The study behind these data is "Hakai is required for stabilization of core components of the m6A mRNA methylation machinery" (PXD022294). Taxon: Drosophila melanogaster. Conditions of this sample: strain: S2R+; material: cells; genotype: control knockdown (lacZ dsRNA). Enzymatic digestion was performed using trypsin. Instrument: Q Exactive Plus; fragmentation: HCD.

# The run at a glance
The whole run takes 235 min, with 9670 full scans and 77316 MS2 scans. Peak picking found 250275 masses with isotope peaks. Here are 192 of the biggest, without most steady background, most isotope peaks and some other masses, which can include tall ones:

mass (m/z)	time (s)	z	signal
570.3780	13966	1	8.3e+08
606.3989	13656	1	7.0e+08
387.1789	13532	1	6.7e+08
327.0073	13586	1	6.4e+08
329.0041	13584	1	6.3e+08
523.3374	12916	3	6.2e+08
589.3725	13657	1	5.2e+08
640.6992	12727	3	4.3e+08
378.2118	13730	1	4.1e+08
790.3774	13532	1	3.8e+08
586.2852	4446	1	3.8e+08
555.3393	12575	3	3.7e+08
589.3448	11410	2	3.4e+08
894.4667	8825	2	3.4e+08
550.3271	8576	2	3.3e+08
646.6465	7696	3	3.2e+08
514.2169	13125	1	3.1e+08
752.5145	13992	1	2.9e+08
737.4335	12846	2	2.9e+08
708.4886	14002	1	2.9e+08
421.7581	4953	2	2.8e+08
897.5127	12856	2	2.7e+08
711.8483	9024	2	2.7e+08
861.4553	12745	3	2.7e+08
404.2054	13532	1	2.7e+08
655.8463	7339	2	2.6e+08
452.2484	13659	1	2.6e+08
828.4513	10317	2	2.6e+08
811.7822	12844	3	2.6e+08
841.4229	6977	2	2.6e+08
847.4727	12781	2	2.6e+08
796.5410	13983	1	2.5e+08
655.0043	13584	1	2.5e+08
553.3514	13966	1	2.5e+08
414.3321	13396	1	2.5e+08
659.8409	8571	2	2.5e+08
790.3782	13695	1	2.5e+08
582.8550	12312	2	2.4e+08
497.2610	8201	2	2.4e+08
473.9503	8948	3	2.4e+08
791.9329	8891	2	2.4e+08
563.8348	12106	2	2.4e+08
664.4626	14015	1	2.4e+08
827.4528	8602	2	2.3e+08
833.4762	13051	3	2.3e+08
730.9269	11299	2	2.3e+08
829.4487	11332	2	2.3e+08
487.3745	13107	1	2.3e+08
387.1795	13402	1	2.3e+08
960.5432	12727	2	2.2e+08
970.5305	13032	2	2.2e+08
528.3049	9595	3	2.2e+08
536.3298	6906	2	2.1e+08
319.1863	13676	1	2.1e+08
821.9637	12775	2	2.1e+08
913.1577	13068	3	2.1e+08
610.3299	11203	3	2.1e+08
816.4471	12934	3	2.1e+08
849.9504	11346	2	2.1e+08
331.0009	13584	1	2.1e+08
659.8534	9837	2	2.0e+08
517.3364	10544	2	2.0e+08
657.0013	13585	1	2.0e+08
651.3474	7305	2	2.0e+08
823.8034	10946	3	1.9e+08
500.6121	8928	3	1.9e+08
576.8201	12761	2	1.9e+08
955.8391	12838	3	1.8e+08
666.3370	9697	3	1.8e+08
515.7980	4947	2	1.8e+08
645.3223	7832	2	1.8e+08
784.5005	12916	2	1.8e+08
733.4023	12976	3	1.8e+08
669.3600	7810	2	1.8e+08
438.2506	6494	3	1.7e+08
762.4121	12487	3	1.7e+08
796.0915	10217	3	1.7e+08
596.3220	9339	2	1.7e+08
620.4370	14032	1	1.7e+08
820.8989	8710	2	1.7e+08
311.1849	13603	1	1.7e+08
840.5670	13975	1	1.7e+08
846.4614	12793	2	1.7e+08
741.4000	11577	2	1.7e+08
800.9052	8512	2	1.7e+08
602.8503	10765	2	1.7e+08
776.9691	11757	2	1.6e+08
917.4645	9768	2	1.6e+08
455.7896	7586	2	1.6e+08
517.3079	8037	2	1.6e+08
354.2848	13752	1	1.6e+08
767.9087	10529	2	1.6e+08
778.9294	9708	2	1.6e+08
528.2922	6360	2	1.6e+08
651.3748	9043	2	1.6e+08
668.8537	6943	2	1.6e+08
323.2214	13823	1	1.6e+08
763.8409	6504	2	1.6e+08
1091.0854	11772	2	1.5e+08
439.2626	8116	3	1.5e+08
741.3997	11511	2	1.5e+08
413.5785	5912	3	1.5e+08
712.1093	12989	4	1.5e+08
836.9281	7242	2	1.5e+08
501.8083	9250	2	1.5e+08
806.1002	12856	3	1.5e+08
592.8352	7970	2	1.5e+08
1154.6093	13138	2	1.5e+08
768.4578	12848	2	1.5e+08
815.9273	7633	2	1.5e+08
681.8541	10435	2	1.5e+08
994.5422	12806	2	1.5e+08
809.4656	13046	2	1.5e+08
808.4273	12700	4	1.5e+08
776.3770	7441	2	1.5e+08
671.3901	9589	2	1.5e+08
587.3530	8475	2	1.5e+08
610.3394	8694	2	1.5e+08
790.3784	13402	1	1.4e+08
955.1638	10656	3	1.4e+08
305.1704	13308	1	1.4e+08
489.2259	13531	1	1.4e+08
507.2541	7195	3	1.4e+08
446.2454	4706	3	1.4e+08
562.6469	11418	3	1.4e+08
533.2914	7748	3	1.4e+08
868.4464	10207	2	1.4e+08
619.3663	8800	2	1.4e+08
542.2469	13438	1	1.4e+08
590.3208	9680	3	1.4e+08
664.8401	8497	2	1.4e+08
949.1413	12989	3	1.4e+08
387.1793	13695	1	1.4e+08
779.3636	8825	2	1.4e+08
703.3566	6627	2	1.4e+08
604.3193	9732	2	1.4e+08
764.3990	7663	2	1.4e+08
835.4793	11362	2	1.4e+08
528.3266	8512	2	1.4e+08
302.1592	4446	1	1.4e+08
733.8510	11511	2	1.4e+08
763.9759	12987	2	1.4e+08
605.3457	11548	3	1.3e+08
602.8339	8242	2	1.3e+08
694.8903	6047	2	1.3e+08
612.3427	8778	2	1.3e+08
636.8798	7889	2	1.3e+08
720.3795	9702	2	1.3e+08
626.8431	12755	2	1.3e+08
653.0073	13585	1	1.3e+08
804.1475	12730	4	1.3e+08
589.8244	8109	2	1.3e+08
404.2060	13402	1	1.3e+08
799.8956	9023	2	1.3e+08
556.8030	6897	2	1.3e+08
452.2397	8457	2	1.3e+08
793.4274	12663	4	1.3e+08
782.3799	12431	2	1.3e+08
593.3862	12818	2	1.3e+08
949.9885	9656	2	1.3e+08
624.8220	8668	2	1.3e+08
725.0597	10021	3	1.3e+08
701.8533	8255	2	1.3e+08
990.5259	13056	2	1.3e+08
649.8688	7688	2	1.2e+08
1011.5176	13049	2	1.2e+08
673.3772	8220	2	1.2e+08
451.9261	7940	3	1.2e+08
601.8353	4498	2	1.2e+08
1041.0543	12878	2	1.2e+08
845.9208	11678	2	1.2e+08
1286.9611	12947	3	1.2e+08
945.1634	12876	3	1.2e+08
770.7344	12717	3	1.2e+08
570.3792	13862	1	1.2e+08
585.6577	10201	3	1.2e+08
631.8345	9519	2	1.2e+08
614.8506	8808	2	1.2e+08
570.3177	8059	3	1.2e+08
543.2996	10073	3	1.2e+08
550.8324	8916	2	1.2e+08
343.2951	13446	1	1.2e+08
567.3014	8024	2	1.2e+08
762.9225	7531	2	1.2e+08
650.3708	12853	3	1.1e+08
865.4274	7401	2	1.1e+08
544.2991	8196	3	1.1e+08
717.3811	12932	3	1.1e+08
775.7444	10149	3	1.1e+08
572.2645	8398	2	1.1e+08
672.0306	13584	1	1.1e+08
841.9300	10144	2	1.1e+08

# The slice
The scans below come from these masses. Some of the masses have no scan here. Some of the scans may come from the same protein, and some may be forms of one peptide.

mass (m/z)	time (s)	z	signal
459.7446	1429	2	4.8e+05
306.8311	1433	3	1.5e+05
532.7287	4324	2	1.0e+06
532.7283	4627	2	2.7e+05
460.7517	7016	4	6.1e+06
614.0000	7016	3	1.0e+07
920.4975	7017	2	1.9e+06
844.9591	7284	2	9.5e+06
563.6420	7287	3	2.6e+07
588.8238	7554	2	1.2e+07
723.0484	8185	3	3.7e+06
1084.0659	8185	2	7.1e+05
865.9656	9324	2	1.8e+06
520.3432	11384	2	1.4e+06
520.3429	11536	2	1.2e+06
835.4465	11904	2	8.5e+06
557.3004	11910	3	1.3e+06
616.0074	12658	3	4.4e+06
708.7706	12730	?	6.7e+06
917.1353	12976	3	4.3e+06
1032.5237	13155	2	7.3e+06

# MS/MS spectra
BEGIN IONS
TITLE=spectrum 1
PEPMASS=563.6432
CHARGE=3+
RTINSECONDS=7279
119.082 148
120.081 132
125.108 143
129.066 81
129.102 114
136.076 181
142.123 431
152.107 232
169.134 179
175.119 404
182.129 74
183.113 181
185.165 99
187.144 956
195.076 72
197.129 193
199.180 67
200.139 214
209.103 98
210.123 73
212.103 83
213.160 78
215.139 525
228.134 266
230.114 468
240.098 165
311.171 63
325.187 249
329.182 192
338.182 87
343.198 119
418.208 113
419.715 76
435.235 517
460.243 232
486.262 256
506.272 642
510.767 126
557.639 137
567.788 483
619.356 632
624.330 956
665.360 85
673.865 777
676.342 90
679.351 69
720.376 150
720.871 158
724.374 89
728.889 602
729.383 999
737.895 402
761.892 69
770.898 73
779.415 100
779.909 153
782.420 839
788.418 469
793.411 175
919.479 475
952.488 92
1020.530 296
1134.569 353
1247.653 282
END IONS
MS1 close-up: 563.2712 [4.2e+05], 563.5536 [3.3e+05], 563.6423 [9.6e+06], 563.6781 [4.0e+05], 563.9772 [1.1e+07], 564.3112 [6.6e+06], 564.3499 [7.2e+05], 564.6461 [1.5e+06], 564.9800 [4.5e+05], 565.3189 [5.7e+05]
Match: LTQVLNTHYIAPYR - near certain
Peak labels: 729.383 -> y12-NH3 2+, 624.330 -> y10 2+, 187.144 -> a2, 782.420 -> y6, 673.865 -> y11 2+, 506.272 -> y4, 619.356 -> y5, 728.889 -> y12-H2O 2+, 215.139 -> b2, 435.235 -> y3, 567.788 -> y9 2+, 919.479 -> y7, 788.418 -> y13 2+, 230.114 -> int(TQ), 175.119 -> y1, 737.895 -> y12 2+, 1134.569 -> y9, 1020.530 -> y8, 1247.653 -> y10, 228.134 -> int(QV), 325.187 -> b3-H2O, 460.243 -> y7 2+, 200.139 -> int(QV-CO), 197.129 -> b2-H2O, 329.182 -> int(TQV), 136.076 -> imm. Y, 779.909 -> y13-NH3 2+, 557.639 -> precursor-H2O 3+, 510.767 -> y8 2+, 343.198 -> b3, 418.208 -> y3-NH3, 779.415 -> y13-H2O 2+, 185.165 -> int(VL-CO), 338.182 -> y2, 212.103 -> int(TQ-H2O), 213.160 -> int(VL), 311.171 -> int(TQV-H2O)

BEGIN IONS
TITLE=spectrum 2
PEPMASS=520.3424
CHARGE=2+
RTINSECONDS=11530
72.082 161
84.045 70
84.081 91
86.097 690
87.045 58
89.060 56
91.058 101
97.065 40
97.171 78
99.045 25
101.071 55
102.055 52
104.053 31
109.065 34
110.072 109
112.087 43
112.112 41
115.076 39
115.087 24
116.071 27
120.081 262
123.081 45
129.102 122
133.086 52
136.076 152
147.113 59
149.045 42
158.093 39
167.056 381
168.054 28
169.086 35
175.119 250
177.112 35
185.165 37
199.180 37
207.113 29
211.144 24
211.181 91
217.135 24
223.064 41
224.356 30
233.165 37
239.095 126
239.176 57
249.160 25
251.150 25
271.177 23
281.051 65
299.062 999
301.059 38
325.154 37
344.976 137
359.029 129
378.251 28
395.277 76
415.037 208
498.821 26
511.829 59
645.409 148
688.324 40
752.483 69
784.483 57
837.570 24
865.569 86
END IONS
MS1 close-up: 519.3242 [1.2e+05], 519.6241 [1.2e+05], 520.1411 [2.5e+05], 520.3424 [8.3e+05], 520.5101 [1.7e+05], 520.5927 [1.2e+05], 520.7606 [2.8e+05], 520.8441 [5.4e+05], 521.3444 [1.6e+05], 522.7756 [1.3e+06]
Match: [+26.0157]-VLRPFLLR - toss-up; [+26.0157]-VIRPFLLR - long shot
Peak labels for the leading candidate: 86.097 -> imm. L/I, 120.081 -> imm. F, 175.119 -> y1, 72.082 -> imm. V, 645.409 -> y5, 211.181 -> a2, 865.569 -> b7, 395.277 -> b3, 752.483 -> b6, 511.829 -> precursor-NH3 2+, 239.176 -> b2, 784.483 -> y6-NH3, 112.087 -> imm. R-NH3, 158.093 -> y1-NH3, 378.251 -> b3-NH3, 837.570 -> a7, 271.177 -> y2-NH3

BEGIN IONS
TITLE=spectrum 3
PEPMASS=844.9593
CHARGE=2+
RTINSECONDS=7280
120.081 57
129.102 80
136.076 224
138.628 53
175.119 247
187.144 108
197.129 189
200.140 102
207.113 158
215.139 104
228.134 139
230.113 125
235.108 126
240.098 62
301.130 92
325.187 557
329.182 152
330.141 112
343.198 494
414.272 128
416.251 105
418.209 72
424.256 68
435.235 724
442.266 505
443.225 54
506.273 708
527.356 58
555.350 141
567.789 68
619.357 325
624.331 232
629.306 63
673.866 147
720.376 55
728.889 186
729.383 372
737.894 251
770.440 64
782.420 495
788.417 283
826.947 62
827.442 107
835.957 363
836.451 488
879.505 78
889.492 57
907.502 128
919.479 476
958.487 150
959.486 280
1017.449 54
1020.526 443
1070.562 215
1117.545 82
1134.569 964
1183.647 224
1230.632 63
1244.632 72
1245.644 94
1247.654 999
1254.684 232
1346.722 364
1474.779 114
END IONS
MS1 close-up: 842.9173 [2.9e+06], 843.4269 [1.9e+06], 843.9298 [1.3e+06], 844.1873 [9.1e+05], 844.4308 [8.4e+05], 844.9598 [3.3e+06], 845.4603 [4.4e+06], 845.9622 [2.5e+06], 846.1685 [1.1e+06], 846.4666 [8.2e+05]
The same neutral mass as scan 1, at another charge and at about the same time. The peaks in common include scan 1's y8, y9, y9 2+, y10, y10 2+, y11 2+, y12 2+ and y13 2+.
Match: LTQVLNTHYIAPYR - near certain
Peak labels: 1247.654 -> y10, 1134.569 -> y9, 435.235 -> y3, 506.273 -> y4, 325.187 -> b3-H2O, 442.266 -> b4, 782.420 -> y6, 343.198 -> b3, 836.451 -> precursor-NH3 2+, 919.479 -> y7, 1020.526 -> y8, 729.383 -> y12-NH3 2+, 1346.722 -> y11, 835.957 -> precursor-H2O 2+, 619.357 -> y5, 788.417 -> y13 2+, 737.894 -> y12 2+, 175.119 -> y1, 624.331 -> y10 2+, 1254.684 -> b11, 1183.647 -> b10, 136.076 -> imm. Y, 1070.562 -> b9, 197.129 -> b2-H2O, 728.889 -> y12-H2O 2+, 329.182 -> int(TQV), 673.866 -> y11 2+, 555.350 -> b5, 228.134 -> int(QV), 907.502 -> b8, 414.272 -> a4, 230.113 -> int(TQ), 1474.779 -> y12, 187.144 -> a2, 215.139 -> b2, 200.140 -> int(QV-CO), 301.130 -> int(HY), 1117.545 -> y9-NH3, 879.505 -> a8, 418.209 -> y3-NH3, 567.789 -> y9 2+, 424.256 -> b4-H2O, 770.440 -> b7, 1230.632 -> y10-NH3, 527.356 -> a5, 889.492 -> b8-H2O

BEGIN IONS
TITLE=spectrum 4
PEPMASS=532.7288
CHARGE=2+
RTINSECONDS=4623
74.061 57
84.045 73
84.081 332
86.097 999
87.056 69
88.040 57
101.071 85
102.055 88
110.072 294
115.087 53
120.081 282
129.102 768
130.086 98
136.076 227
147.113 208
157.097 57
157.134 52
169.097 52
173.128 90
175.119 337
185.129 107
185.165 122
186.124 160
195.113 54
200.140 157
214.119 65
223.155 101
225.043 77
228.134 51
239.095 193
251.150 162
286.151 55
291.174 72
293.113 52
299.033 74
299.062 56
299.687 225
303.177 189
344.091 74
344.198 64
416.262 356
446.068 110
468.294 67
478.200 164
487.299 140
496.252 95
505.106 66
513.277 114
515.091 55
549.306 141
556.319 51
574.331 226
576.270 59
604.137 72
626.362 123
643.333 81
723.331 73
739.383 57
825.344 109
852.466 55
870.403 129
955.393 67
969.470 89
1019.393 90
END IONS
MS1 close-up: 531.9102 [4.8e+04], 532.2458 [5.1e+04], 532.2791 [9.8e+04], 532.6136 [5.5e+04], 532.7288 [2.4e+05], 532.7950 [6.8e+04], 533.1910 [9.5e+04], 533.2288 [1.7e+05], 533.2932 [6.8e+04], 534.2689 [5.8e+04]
Match: C[+125.0477]DM[+15.9949]SALQR - near certain
Peak labels: 86.097 -> imm. L/I, 416.262 -> y3, 175.119 -> y1, 574.331 -> y5, 303.177 -> y2, 487.299 -> y4, 101.071 -> imm. Q, 344.091 -> b2, 84.045 -> imm. Q-NH3, 88.040 -> imm. D, 286.151 -> y2-NH3, 556.319 -> y5-H2O

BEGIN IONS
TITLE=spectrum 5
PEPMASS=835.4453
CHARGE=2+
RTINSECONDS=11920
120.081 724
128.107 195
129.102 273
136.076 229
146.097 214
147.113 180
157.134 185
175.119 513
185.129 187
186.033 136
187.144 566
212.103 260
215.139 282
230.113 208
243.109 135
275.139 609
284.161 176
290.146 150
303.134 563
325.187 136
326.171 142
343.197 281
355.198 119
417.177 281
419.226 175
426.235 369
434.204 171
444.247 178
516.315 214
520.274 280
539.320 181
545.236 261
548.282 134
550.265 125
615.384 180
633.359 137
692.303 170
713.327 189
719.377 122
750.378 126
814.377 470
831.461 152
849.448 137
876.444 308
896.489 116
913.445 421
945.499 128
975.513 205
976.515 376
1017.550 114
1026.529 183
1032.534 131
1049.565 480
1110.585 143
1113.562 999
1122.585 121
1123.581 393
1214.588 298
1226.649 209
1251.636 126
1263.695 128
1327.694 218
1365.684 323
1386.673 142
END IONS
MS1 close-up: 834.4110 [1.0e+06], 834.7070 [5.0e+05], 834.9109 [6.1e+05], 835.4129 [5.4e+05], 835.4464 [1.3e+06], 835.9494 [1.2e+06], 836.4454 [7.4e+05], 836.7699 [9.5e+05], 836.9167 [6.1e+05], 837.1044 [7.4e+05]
Match: TIQTISLVTYLM[+15.9949]DR - near certain
Peak labels: 1113.562 -> y9, 187.144 -> a2, 175.119 -> y1, 1049.565 -> y9-CH4SO, 814.377 -> y6, 913.445 -> y7, 426.235 -> b4-H2O, 215.139 -> b2, 343.197 -> b3, 136.076 -> imm. Y, 1327.694 -> y11, 1226.649 -> y10, 713.327 -> y5, 1026.529 -> y8, 539.320 -> b5-H2O, 444.247 -> b4, 290.146 -> y2, 326.171 -> b3-NH3, 849.448 -> y7-CH4SO, 325.187 -> b3-H2O, 548.282 -> y9-H2O 2+, 1263.695 -> y11-CH4SO, 750.378 -> y6-CH4SO, 550.265 -> y4, 719.377 -> y12-H2O 2+

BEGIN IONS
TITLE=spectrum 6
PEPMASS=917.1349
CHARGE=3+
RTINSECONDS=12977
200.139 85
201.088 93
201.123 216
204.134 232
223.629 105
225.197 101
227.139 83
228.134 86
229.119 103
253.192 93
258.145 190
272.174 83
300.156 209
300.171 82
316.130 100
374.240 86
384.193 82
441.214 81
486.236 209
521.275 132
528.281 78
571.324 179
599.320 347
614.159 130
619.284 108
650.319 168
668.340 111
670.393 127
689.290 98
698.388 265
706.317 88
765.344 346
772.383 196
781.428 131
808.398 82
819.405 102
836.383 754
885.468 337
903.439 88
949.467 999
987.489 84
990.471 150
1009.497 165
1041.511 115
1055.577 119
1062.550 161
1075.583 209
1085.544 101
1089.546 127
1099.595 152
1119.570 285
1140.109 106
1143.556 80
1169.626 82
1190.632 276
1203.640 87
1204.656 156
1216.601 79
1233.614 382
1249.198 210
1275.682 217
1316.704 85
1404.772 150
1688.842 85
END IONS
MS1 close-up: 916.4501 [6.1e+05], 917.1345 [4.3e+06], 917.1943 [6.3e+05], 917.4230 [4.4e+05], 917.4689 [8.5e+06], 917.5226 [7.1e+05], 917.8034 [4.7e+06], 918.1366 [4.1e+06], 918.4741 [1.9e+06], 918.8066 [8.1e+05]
Match: GLEWLVSLYNNNLNGILADEM[+15.9949]GLGK - near certain
Peak labels: 949.467 -> y9, 836.383 -> y8, 1233.614 -> y12, 599.320 -> b5, 765.344 -> y7, 885.468 -> y9-CH4SO, 1119.570 -> y11, 698.388 -> b6, 204.134 -> y2, 201.123 -> int(SL), 300.156 -> b3, 486.236 -> b4, 772.383 -> y8-CH4SO, 571.324 -> a5, 650.319 -> y6, 1062.550 -> y10, 521.275 -> y5, 670.393 -> a6, 1055.577 -> y11-CH4SO, 316.130 -> int(EW), 374.240 -> y4, 228.134 -> int(NL), 200.139 -> int(NL-CO), 1688.842 -> y16, 272.174 -> int(WL-CO), 300.171 -> int(WL), 528.281 -> int(EWLV)

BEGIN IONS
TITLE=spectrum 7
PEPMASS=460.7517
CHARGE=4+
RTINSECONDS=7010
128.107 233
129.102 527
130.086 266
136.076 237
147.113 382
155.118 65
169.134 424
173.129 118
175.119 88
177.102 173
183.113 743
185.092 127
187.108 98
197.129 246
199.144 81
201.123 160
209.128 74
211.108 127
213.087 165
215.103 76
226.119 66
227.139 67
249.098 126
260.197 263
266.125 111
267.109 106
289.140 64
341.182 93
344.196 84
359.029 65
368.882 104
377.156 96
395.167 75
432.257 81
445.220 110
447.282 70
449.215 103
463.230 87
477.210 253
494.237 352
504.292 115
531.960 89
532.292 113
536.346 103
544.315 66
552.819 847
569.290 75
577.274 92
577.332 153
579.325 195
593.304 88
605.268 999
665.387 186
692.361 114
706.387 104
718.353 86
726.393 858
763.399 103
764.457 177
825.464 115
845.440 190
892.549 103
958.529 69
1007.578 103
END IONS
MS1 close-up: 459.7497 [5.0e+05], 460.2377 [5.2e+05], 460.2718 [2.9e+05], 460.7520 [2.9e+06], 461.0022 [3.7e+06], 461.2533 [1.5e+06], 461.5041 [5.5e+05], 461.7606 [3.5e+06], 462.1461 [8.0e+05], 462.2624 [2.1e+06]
Match: EVEHQLPDKVEYIIK - near certain
Peak labels: 605.268 -> b5-H2O, 552.819 -> y9 2+, 129.102 -> y1-H2O, 147.113 -> y1, 494.237 -> int(VEHQ), 130.086 -> y1-NH3, 260.197 -> y2, 477.210 -> b4-H2O, 136.076 -> imm. Y, 665.387 -> y5, 764.457 -> y6, 201.123 -> a2, 211.108 -> b2-H2O, 504.292 -> y8 2+, 368.882 -> y9 3+, 1007.578 -> y8, 892.549 -> y7, 536.346 -> y4, 377.156 -> int(EHQ-H2O), 341.182 -> int(PDK), 718.353 -> b6-H2O, 569.290 -> int(PDKVE), 395.167 -> int(EHQ)

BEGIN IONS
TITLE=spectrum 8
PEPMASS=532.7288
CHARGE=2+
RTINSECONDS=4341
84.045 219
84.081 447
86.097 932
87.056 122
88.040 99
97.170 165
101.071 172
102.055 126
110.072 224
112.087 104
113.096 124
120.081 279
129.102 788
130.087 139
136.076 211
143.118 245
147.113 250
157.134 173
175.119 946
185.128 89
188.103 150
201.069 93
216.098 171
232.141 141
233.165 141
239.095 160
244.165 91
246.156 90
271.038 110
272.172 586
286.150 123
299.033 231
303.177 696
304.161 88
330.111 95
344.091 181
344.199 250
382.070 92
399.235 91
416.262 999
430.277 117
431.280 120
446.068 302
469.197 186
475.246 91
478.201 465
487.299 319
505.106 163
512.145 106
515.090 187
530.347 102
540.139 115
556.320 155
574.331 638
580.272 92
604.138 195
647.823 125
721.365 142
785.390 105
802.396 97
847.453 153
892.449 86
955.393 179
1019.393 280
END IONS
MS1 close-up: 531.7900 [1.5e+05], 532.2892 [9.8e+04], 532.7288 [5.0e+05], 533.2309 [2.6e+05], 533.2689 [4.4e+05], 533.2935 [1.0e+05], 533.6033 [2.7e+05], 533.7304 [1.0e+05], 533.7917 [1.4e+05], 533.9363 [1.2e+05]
The same precursor as scan 4, but 5 min earlier. Shared peaks include that scan's b2, y1, y2, y3, y4 and y5.
Match: C[+125.0477]DM[+15.9949]SALQR - near certain
Peak labels: 416.262 -> y3, 175.119 -> y1, 86.097 -> imm. L/I, 303.177 -> y2, 574.331 -> y5, 487.299 -> y4, 84.045 -> imm. Q-NH3, 344.091 -> b2, 101.071 -> imm. Q, 556.320 -> y5-H2O, 721.365 -> y6, 286.150 -> y2-NH3, 112.087 -> imm. R-NH3, 88.040 -> imm. D, 201.069 -> a1, 399.235 -> y3-NH3

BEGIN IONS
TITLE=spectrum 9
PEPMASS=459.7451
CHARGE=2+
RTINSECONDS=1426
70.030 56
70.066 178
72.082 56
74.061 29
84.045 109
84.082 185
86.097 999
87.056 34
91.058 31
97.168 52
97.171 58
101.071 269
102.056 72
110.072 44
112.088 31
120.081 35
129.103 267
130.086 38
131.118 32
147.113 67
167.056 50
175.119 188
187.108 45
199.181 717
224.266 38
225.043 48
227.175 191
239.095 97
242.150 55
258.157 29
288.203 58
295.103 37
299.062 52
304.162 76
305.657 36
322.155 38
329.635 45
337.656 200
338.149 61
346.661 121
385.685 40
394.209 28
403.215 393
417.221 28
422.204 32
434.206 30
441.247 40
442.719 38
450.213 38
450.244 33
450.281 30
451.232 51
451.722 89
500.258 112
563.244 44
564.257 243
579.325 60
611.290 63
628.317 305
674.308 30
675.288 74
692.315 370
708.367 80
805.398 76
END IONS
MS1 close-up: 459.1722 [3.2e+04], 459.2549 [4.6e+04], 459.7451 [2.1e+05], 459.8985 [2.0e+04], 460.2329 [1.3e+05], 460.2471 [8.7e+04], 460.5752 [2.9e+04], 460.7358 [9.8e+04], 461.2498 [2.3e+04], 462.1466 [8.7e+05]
Match: LLQNQM[+15.9949]R - near certain
Peak labels: 86.097 -> imm. L/I, 199.181 -> a2, 692.315 -> y5, 628.317 -> y5-CH4SO, 101.071 -> imm. Q, 564.257 -> y4, 227.175 -> b2, 175.119 -> y1, 346.661 -> y5 2+, 500.258 -> y4-CH4SO, 84.045 -> imm. Q-NH3, 805.398 -> y6, 675.288 -> y5-NH3, 338.149 -> y5-NH3 2+, 579.325 -> b5-H2O, 242.150 -> int(LQ), 451.232 -> precursor-NH3 2+, 450.213 -> y3, 322.155 -> y2, 87.056 -> imm. N, 112.088 -> imm. R-NH3, 258.157 -> y2-CH4SO

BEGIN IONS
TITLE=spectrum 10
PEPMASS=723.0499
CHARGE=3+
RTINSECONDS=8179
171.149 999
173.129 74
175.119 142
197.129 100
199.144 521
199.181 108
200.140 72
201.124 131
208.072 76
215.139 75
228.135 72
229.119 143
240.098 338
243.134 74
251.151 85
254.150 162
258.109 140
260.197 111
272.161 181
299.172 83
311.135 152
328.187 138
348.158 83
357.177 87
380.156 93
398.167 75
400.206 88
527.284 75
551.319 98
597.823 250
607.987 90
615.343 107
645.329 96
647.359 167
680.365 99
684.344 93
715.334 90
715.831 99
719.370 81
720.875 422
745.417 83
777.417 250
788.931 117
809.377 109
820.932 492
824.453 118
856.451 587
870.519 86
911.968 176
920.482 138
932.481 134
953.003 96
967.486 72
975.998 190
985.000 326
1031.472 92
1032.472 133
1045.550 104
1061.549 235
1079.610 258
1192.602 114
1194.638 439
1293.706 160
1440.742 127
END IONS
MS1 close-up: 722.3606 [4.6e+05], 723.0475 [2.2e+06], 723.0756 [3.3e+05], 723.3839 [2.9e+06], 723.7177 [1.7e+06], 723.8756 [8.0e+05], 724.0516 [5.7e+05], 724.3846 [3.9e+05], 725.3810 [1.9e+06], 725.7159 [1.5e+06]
Match: VVEQASIM[+15.9949]VN[+0.9840]GTLKEYQIK - near certain
Peak labels: 171.149 -> a2, 856.451 -> y15 2+, 199.144 -> b2, 820.932 -> y14 2+, 1194.638 -> y10, 720.875 -> y12 2+, 240.098 -> int(EQ-H2O), 985.000 -> y17 2+, 1079.610 -> y9, 597.823 -> y10 2+, 777.417 -> y13 2+, 975.998 -> y17-H2O 2+, 272.161 -> int(ASI), 911.968 -> y16-NH3 2+, 647.359 -> y11 2+, 254.150 -> int(ASI-H2O), 1293.706 -> y11, 229.119 -> int(VE), 258.109 -> int(EQ), 328.187 -> b3, 920.482 -> y16 2+, 201.124 -> int(SI), 1440.742 -> y12, 824.453 -> y15-CH4SO 2+, 788.931 -> y14-CH4SO 2+, 260.197 -> y2, 197.129 -> int(TL-H2O), 680.365 -> y5, 551.319 -> y4, 953.003 -> y17-CH4SO 2+, 357.177 -> int(VEQ), 745.417 -> y13-CH4SO 2+, 348.158 -> int(SIM[+15.9949]), 215.139 -> int(TL), 527.284 -> b5, 173.129 -> int(SI-CO)

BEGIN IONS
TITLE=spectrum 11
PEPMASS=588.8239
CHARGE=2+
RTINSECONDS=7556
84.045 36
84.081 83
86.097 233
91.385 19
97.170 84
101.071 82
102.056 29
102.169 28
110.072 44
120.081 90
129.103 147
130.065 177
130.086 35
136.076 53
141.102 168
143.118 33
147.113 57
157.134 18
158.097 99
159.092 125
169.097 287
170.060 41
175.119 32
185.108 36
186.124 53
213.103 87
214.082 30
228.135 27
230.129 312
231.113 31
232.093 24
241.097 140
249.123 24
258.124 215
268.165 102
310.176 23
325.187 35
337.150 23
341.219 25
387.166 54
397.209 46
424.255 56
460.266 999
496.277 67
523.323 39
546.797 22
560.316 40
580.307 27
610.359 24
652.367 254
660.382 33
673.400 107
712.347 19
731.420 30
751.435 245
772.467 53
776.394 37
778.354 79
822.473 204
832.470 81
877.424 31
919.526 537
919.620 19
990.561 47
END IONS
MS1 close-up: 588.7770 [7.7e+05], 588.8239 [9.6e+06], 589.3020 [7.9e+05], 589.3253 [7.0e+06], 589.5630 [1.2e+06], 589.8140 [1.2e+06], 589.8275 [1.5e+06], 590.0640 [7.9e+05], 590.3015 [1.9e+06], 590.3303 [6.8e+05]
Match: WAPAVGVVSYK - near certain
Peak labels: 460.266 -> y9 2+, 919.526 -> y9, 230.129 -> a2, 169.097 -> int(AP), 652.367 -> y6, 751.435 -> y7, 258.124 -> b2, 822.473 -> y8, 141.102 -> int(AP-CO), 129.103 -> y1-H2O, 159.092 -> imm. W, 268.165 -> int(PAV), 84.081 -> imm. K-NH3, 496.277 -> y4, 147.113 -> y1, 424.255 -> int(PAVGV), 136.076 -> imm. Y, 990.561 -> y10, 397.209 -> y3, 523.323 -> int(PAVGVV), 325.187 -> int(PAVG), 130.086 -> y1-NH3, 580.307 -> precursor-NH3 2+, 228.135 -> int(AVG), 310.176 -> y2

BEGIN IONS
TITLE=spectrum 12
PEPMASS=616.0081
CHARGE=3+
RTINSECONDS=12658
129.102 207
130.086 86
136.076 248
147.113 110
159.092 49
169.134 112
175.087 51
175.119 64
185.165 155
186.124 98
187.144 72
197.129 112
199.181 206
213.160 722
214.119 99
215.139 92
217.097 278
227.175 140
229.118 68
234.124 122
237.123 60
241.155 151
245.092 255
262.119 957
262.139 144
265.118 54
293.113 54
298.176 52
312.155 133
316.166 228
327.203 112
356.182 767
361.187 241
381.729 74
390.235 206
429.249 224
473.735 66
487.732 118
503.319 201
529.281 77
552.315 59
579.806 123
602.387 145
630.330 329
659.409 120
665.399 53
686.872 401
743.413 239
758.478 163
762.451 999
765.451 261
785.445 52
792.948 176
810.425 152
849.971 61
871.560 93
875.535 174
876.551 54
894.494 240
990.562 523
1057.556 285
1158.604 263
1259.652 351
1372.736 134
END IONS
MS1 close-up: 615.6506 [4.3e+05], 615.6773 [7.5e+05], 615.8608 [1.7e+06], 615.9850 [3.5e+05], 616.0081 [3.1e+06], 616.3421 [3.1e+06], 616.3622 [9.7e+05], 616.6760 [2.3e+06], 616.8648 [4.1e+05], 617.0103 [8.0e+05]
Match: FNVLLTTYEYVIKDK - very likely
Peak labels: 262.119 -> b2, 213.160 -> int(VL), 686.872 -> y11 2+, 1259.652 -> y10, 630.330 -> y10 2+, 1057.556 -> y8, 1158.604 -> y9, 765.451 -> y6, 245.092 -> b2-NH3, 136.076 -> imm. Y, 361.187 -> b3, 894.494 -> y7, 743.413 -> y12 2+, 129.102 -> y1-H2O, 390.235 -> y3, 199.181 -> int(LL-CO), 503.319 -> y4, 185.165 -> int(VL-CO), 602.387 -> y5, 262.139 -> y2, 227.175 -> int(LL), 1372.736 -> y11, 579.806 -> y9 2+, 234.124 -> a2, 327.203 -> int(NVL), 197.129 -> int(LT-H2O), 147.113 -> y1, 214.119 -> int(NV), 186.124 -> int(NV-CO), 215.139 -> int(LT), 130.086 -> y1-NH3, 529.281 -> y8 2+, 187.144 -> int(LT-CO), 849.971 -> y14 2+, 237.123 -> int(TY-CO), 293.113 -> int(YE), 265.118 -> int(TY)

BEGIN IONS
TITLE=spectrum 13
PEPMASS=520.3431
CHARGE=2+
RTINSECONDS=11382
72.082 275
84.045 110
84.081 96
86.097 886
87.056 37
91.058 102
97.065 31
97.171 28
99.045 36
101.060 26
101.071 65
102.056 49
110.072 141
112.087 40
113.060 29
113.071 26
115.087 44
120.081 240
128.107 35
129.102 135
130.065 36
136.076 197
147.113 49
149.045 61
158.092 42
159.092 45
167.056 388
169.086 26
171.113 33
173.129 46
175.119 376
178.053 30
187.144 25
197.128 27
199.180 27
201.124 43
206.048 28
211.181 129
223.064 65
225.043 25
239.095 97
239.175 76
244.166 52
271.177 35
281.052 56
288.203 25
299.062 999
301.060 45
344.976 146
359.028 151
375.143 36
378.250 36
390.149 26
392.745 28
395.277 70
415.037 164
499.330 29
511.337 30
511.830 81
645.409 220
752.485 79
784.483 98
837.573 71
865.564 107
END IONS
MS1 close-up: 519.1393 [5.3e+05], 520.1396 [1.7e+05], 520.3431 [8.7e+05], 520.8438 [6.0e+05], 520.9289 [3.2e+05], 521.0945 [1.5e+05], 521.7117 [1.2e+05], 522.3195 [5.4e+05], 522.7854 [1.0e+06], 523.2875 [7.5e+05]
Match: [+26.0157]-VLRPFLLR - toss-up; [+26.0157]-VIRPFLLR - long shot
Peak labels for the leading candidate: 86.097 -> imm. L/I, 175.119 -> y1, 72.082 -> imm. V, 120.081 -> imm. F, 645.409 -> y5, 211.181 -> a2, 865.564 -> b7, 784.483 -> y6-NH3, 511.830 -> precursor-NH3 2+, 752.485 -> b6, 239.175 -> b2, 837.573 -> a7, 395.277 -> b3, 158.092 -> y1-NH3, 112.087 -> imm. R-NH3, 378.250 -> b3-NH3, 271.177 -> y2-NH3, 511.337 -> precursor-H2O 2+, 392.745 -> y6-NH3 2+, 288.203 -> y2

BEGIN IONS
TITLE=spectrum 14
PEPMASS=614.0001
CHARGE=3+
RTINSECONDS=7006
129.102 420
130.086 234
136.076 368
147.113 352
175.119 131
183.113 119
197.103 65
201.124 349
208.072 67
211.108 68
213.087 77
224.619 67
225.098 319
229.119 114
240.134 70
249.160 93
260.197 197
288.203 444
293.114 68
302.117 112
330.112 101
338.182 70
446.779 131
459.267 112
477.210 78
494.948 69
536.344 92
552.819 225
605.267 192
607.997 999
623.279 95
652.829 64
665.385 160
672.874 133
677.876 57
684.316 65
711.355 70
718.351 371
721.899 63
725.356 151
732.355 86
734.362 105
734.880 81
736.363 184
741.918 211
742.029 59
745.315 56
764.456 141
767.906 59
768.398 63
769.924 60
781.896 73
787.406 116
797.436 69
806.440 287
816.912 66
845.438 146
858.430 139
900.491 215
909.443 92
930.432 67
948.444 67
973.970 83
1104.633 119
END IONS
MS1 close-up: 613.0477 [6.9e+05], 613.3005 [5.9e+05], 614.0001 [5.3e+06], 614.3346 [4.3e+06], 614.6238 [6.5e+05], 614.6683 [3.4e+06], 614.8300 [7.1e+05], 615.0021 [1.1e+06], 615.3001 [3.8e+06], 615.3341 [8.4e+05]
Same neutral mass as scan 7, in a different charge state and at about the same time. Recurring here: that scan's y1, y2, y4, y5, y6 and y9 2+.
Match: EVEHQLPDKVEYIIK - near certain
Peak labels: 607.997 -> precursor-H2O 3+, 129.102 -> y1-H2O, 718.351 -> b6-H2O, 136.076 -> imm. Y, 147.113 -> y1, 201.124 -> a2, 806.440 -> y13 2+, 130.086 -> y1-NH3, 552.819 -> y9 2+, 741.918 -> y12 2+, 260.197 -> y2, 605.267 -> b5-H2O, 736.363 -> b6, 665.385 -> y5, 725.356 -> b12-H2O 2+, 764.456 -> y6, 446.779 -> y7 2+, 1104.633 -> y9, 229.119 -> b2, 734.362 -> b12 2+, 623.279 -> b5, 536.344 -> y4, 732.355 -> int(PDKVEY), 477.210 -> b4-H2O, 213.087 -> int(PD), 781.896 -> b13-H2O 2+, 494.948 -> y12 3+, 797.436 -> y13-H2O 2+, 211.108 -> b2-H2O, 293.114 -> int(EY), 930.432 -> b8-H2O, 948.444 -> b8, 652.829 -> b11 2+

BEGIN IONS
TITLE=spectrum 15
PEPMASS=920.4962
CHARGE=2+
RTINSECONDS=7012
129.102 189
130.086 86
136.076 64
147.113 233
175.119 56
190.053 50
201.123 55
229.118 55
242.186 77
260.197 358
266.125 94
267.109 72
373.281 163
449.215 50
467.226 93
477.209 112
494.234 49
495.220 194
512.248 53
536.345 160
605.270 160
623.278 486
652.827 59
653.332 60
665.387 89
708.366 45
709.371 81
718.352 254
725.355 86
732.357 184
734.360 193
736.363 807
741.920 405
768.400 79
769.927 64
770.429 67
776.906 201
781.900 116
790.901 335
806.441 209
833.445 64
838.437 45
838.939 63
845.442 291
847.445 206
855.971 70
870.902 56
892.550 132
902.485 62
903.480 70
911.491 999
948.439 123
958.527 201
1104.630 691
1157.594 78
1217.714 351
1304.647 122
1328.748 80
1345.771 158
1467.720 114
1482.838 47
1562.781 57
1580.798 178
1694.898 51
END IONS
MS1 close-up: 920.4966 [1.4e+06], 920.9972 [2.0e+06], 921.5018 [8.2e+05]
Same neutral mass as scan 7, in a different charge state and at about the same time. Shared peaks include scan 7's y1, y2, y4, y5 and y7.
Match: EVEHQLPDKVEYIIK - near certain
Peak labels: 911.491 -> precursor-H2O 2+, 736.363 -> b6, 1104.630 -> y9, 623.278 -> b5, 741.920 -> y12 2+, 260.197 -> y2, 1217.714 -> y10, 790.901 -> b13 2+, 718.352 -> b6-H2O, 147.113 -> y1, 806.441 -> y13 2+, 847.445 -> b14 2+, 495.220 -> b4, 734.360 -> b12 2+, 129.102 -> y1-H2O, 732.357 -> int(PDKVEY), 1580.798 -> b13, 373.281 -> y3, 536.345 -> y4, 605.270 -> b5-H2O, 1345.771 -> y11, 892.550 -> y7, 948.439 -> b8, 1304.647 -> b11, 781.900 -> b13-H2O 2+, 1467.720 -> b12, 477.209 -> b4-H2O, 266.125 -> int(HQ), 467.226 -> a4, 665.387 -> y5, 725.355 -> b12-H2O 2+, 130.086 -> y1-NH3, 1328.748 -> y11-NH3, 1157.594 -> b10-H2O, 242.186 -> y2-H2O, 267.109 -> int(EH), 855.971 -> y14 2+, 136.076 -> imm. Y, 838.939 -> b14-NH3 2+, 653.332 -> b11 2+ isotope, 652.827 -> b11 2+, 1562.781 -> b13-H2O, 229.118 -> b2, 201.123 -> a2, 494.234 -> int(VEHQ), 1482.838 -> y12, 838.437 -> b14-H2O 2+, 708.366 -> a6

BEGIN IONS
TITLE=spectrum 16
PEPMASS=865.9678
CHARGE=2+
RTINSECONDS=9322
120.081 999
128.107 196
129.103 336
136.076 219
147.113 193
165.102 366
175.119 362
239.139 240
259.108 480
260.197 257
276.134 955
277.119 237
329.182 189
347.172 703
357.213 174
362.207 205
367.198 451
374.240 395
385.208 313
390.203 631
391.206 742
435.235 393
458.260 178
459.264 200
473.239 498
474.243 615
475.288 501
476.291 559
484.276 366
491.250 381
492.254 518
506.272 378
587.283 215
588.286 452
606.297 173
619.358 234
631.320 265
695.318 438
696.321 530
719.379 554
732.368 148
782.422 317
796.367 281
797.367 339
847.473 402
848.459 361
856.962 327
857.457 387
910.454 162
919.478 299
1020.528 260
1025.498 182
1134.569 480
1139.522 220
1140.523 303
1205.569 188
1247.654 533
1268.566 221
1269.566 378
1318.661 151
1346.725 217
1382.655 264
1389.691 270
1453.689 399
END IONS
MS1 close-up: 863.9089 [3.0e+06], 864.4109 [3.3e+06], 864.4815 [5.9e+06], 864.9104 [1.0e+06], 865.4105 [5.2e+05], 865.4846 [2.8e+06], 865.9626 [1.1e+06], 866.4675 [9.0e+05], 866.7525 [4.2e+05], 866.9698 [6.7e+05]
Relative to scan 1, this peptide measures about 42.01 Da heavier. Shared peaks include that scan's y3, y4, y5, y6, y7, y8, y9 and y10. Moved by the same mass: that scan's b3 to 385.208.
Match: [+42.0106]-LTQVLNTHYIAPYR - very likely
Peak labels: 1247.654 -> y10, 1134.569 -> y9, 367.198 -> b3-H2O, 435.235 -> y3, 857.457 -> precursor-NH3 2+, 506.272 -> y4, 484.276 -> b4, 175.119 -> y1, 856.962 -> precursor-H2O 2+, 782.422 -> y6, 385.208 -> b3, 919.478 -> y7, 1020.528 -> y8, 239.139 -> b2-H2O, 619.358 -> y5, 136.076 -> imm. Y, 1346.725 -> y11, 128.107 -> a1, 329.182 -> int(TQV), 357.213 -> a3

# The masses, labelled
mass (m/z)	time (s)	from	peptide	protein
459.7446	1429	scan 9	LLQNQM[+15.9949]R	brm
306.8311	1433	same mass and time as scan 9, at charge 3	LLQNQM[+15.9949]R	brm
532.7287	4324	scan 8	C[+125.0477]DM[+15.9949]SALQR	brm
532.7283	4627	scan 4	C[+125.0477]DM[+15.9949]SALQR	brm
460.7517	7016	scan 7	EVEHQLPDKVEYIIK	brm
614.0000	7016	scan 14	EVEHQLPDKVEYIIK	brm
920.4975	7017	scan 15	EVEHQLPDKVEYIIK	brm
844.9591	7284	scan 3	LTQVLNTHYIAPYR	brm
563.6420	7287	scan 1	LTQVLNTHYIAPYR	brm
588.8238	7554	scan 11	WAPAVGVVSYK	brm
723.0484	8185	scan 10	VVEQASIM[+15.9949]VN[+0.9840]GTLKEYQIK	brm
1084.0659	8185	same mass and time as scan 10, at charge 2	VVEQASIM[+15.9949]VN[+0.9840]GTLKEYQIK	brm
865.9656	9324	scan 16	[+42.0106]-LTQVLNTHYIAPYR	brm
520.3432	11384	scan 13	[+26.0157]-VLRPFLLR (only a guess)	brm (or a close relative), if the peptide is right
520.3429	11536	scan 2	[+26.0157]-VLRPFLLR (only a guess)	brm (or a close relative), if the peptide is right
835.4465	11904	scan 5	TIQTISLVTYLM[+15.9949]DR	brm
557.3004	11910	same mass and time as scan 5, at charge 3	TIQTISLVTYLM[+15.9949]DR	brm
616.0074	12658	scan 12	FNVLLTTYEYVIKDK	brm
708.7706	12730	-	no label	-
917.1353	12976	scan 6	GLEWLVSLYNNNLNGILADEM[+15.9949]GLGK	brm
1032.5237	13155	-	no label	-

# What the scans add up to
- Scans 1, 3, 4, 5, 6, 7, 8, 9, 10, 11, 12, 14, 15 and 16: 9 peptides of ATP-dependent helicase brm (brm, P25439). These scans cover residues 761-818, 844-854, 862-868, 872-886, 912-925 and 1002-1024 of its 1638 residues. Scans 2 and 13 may belong here too.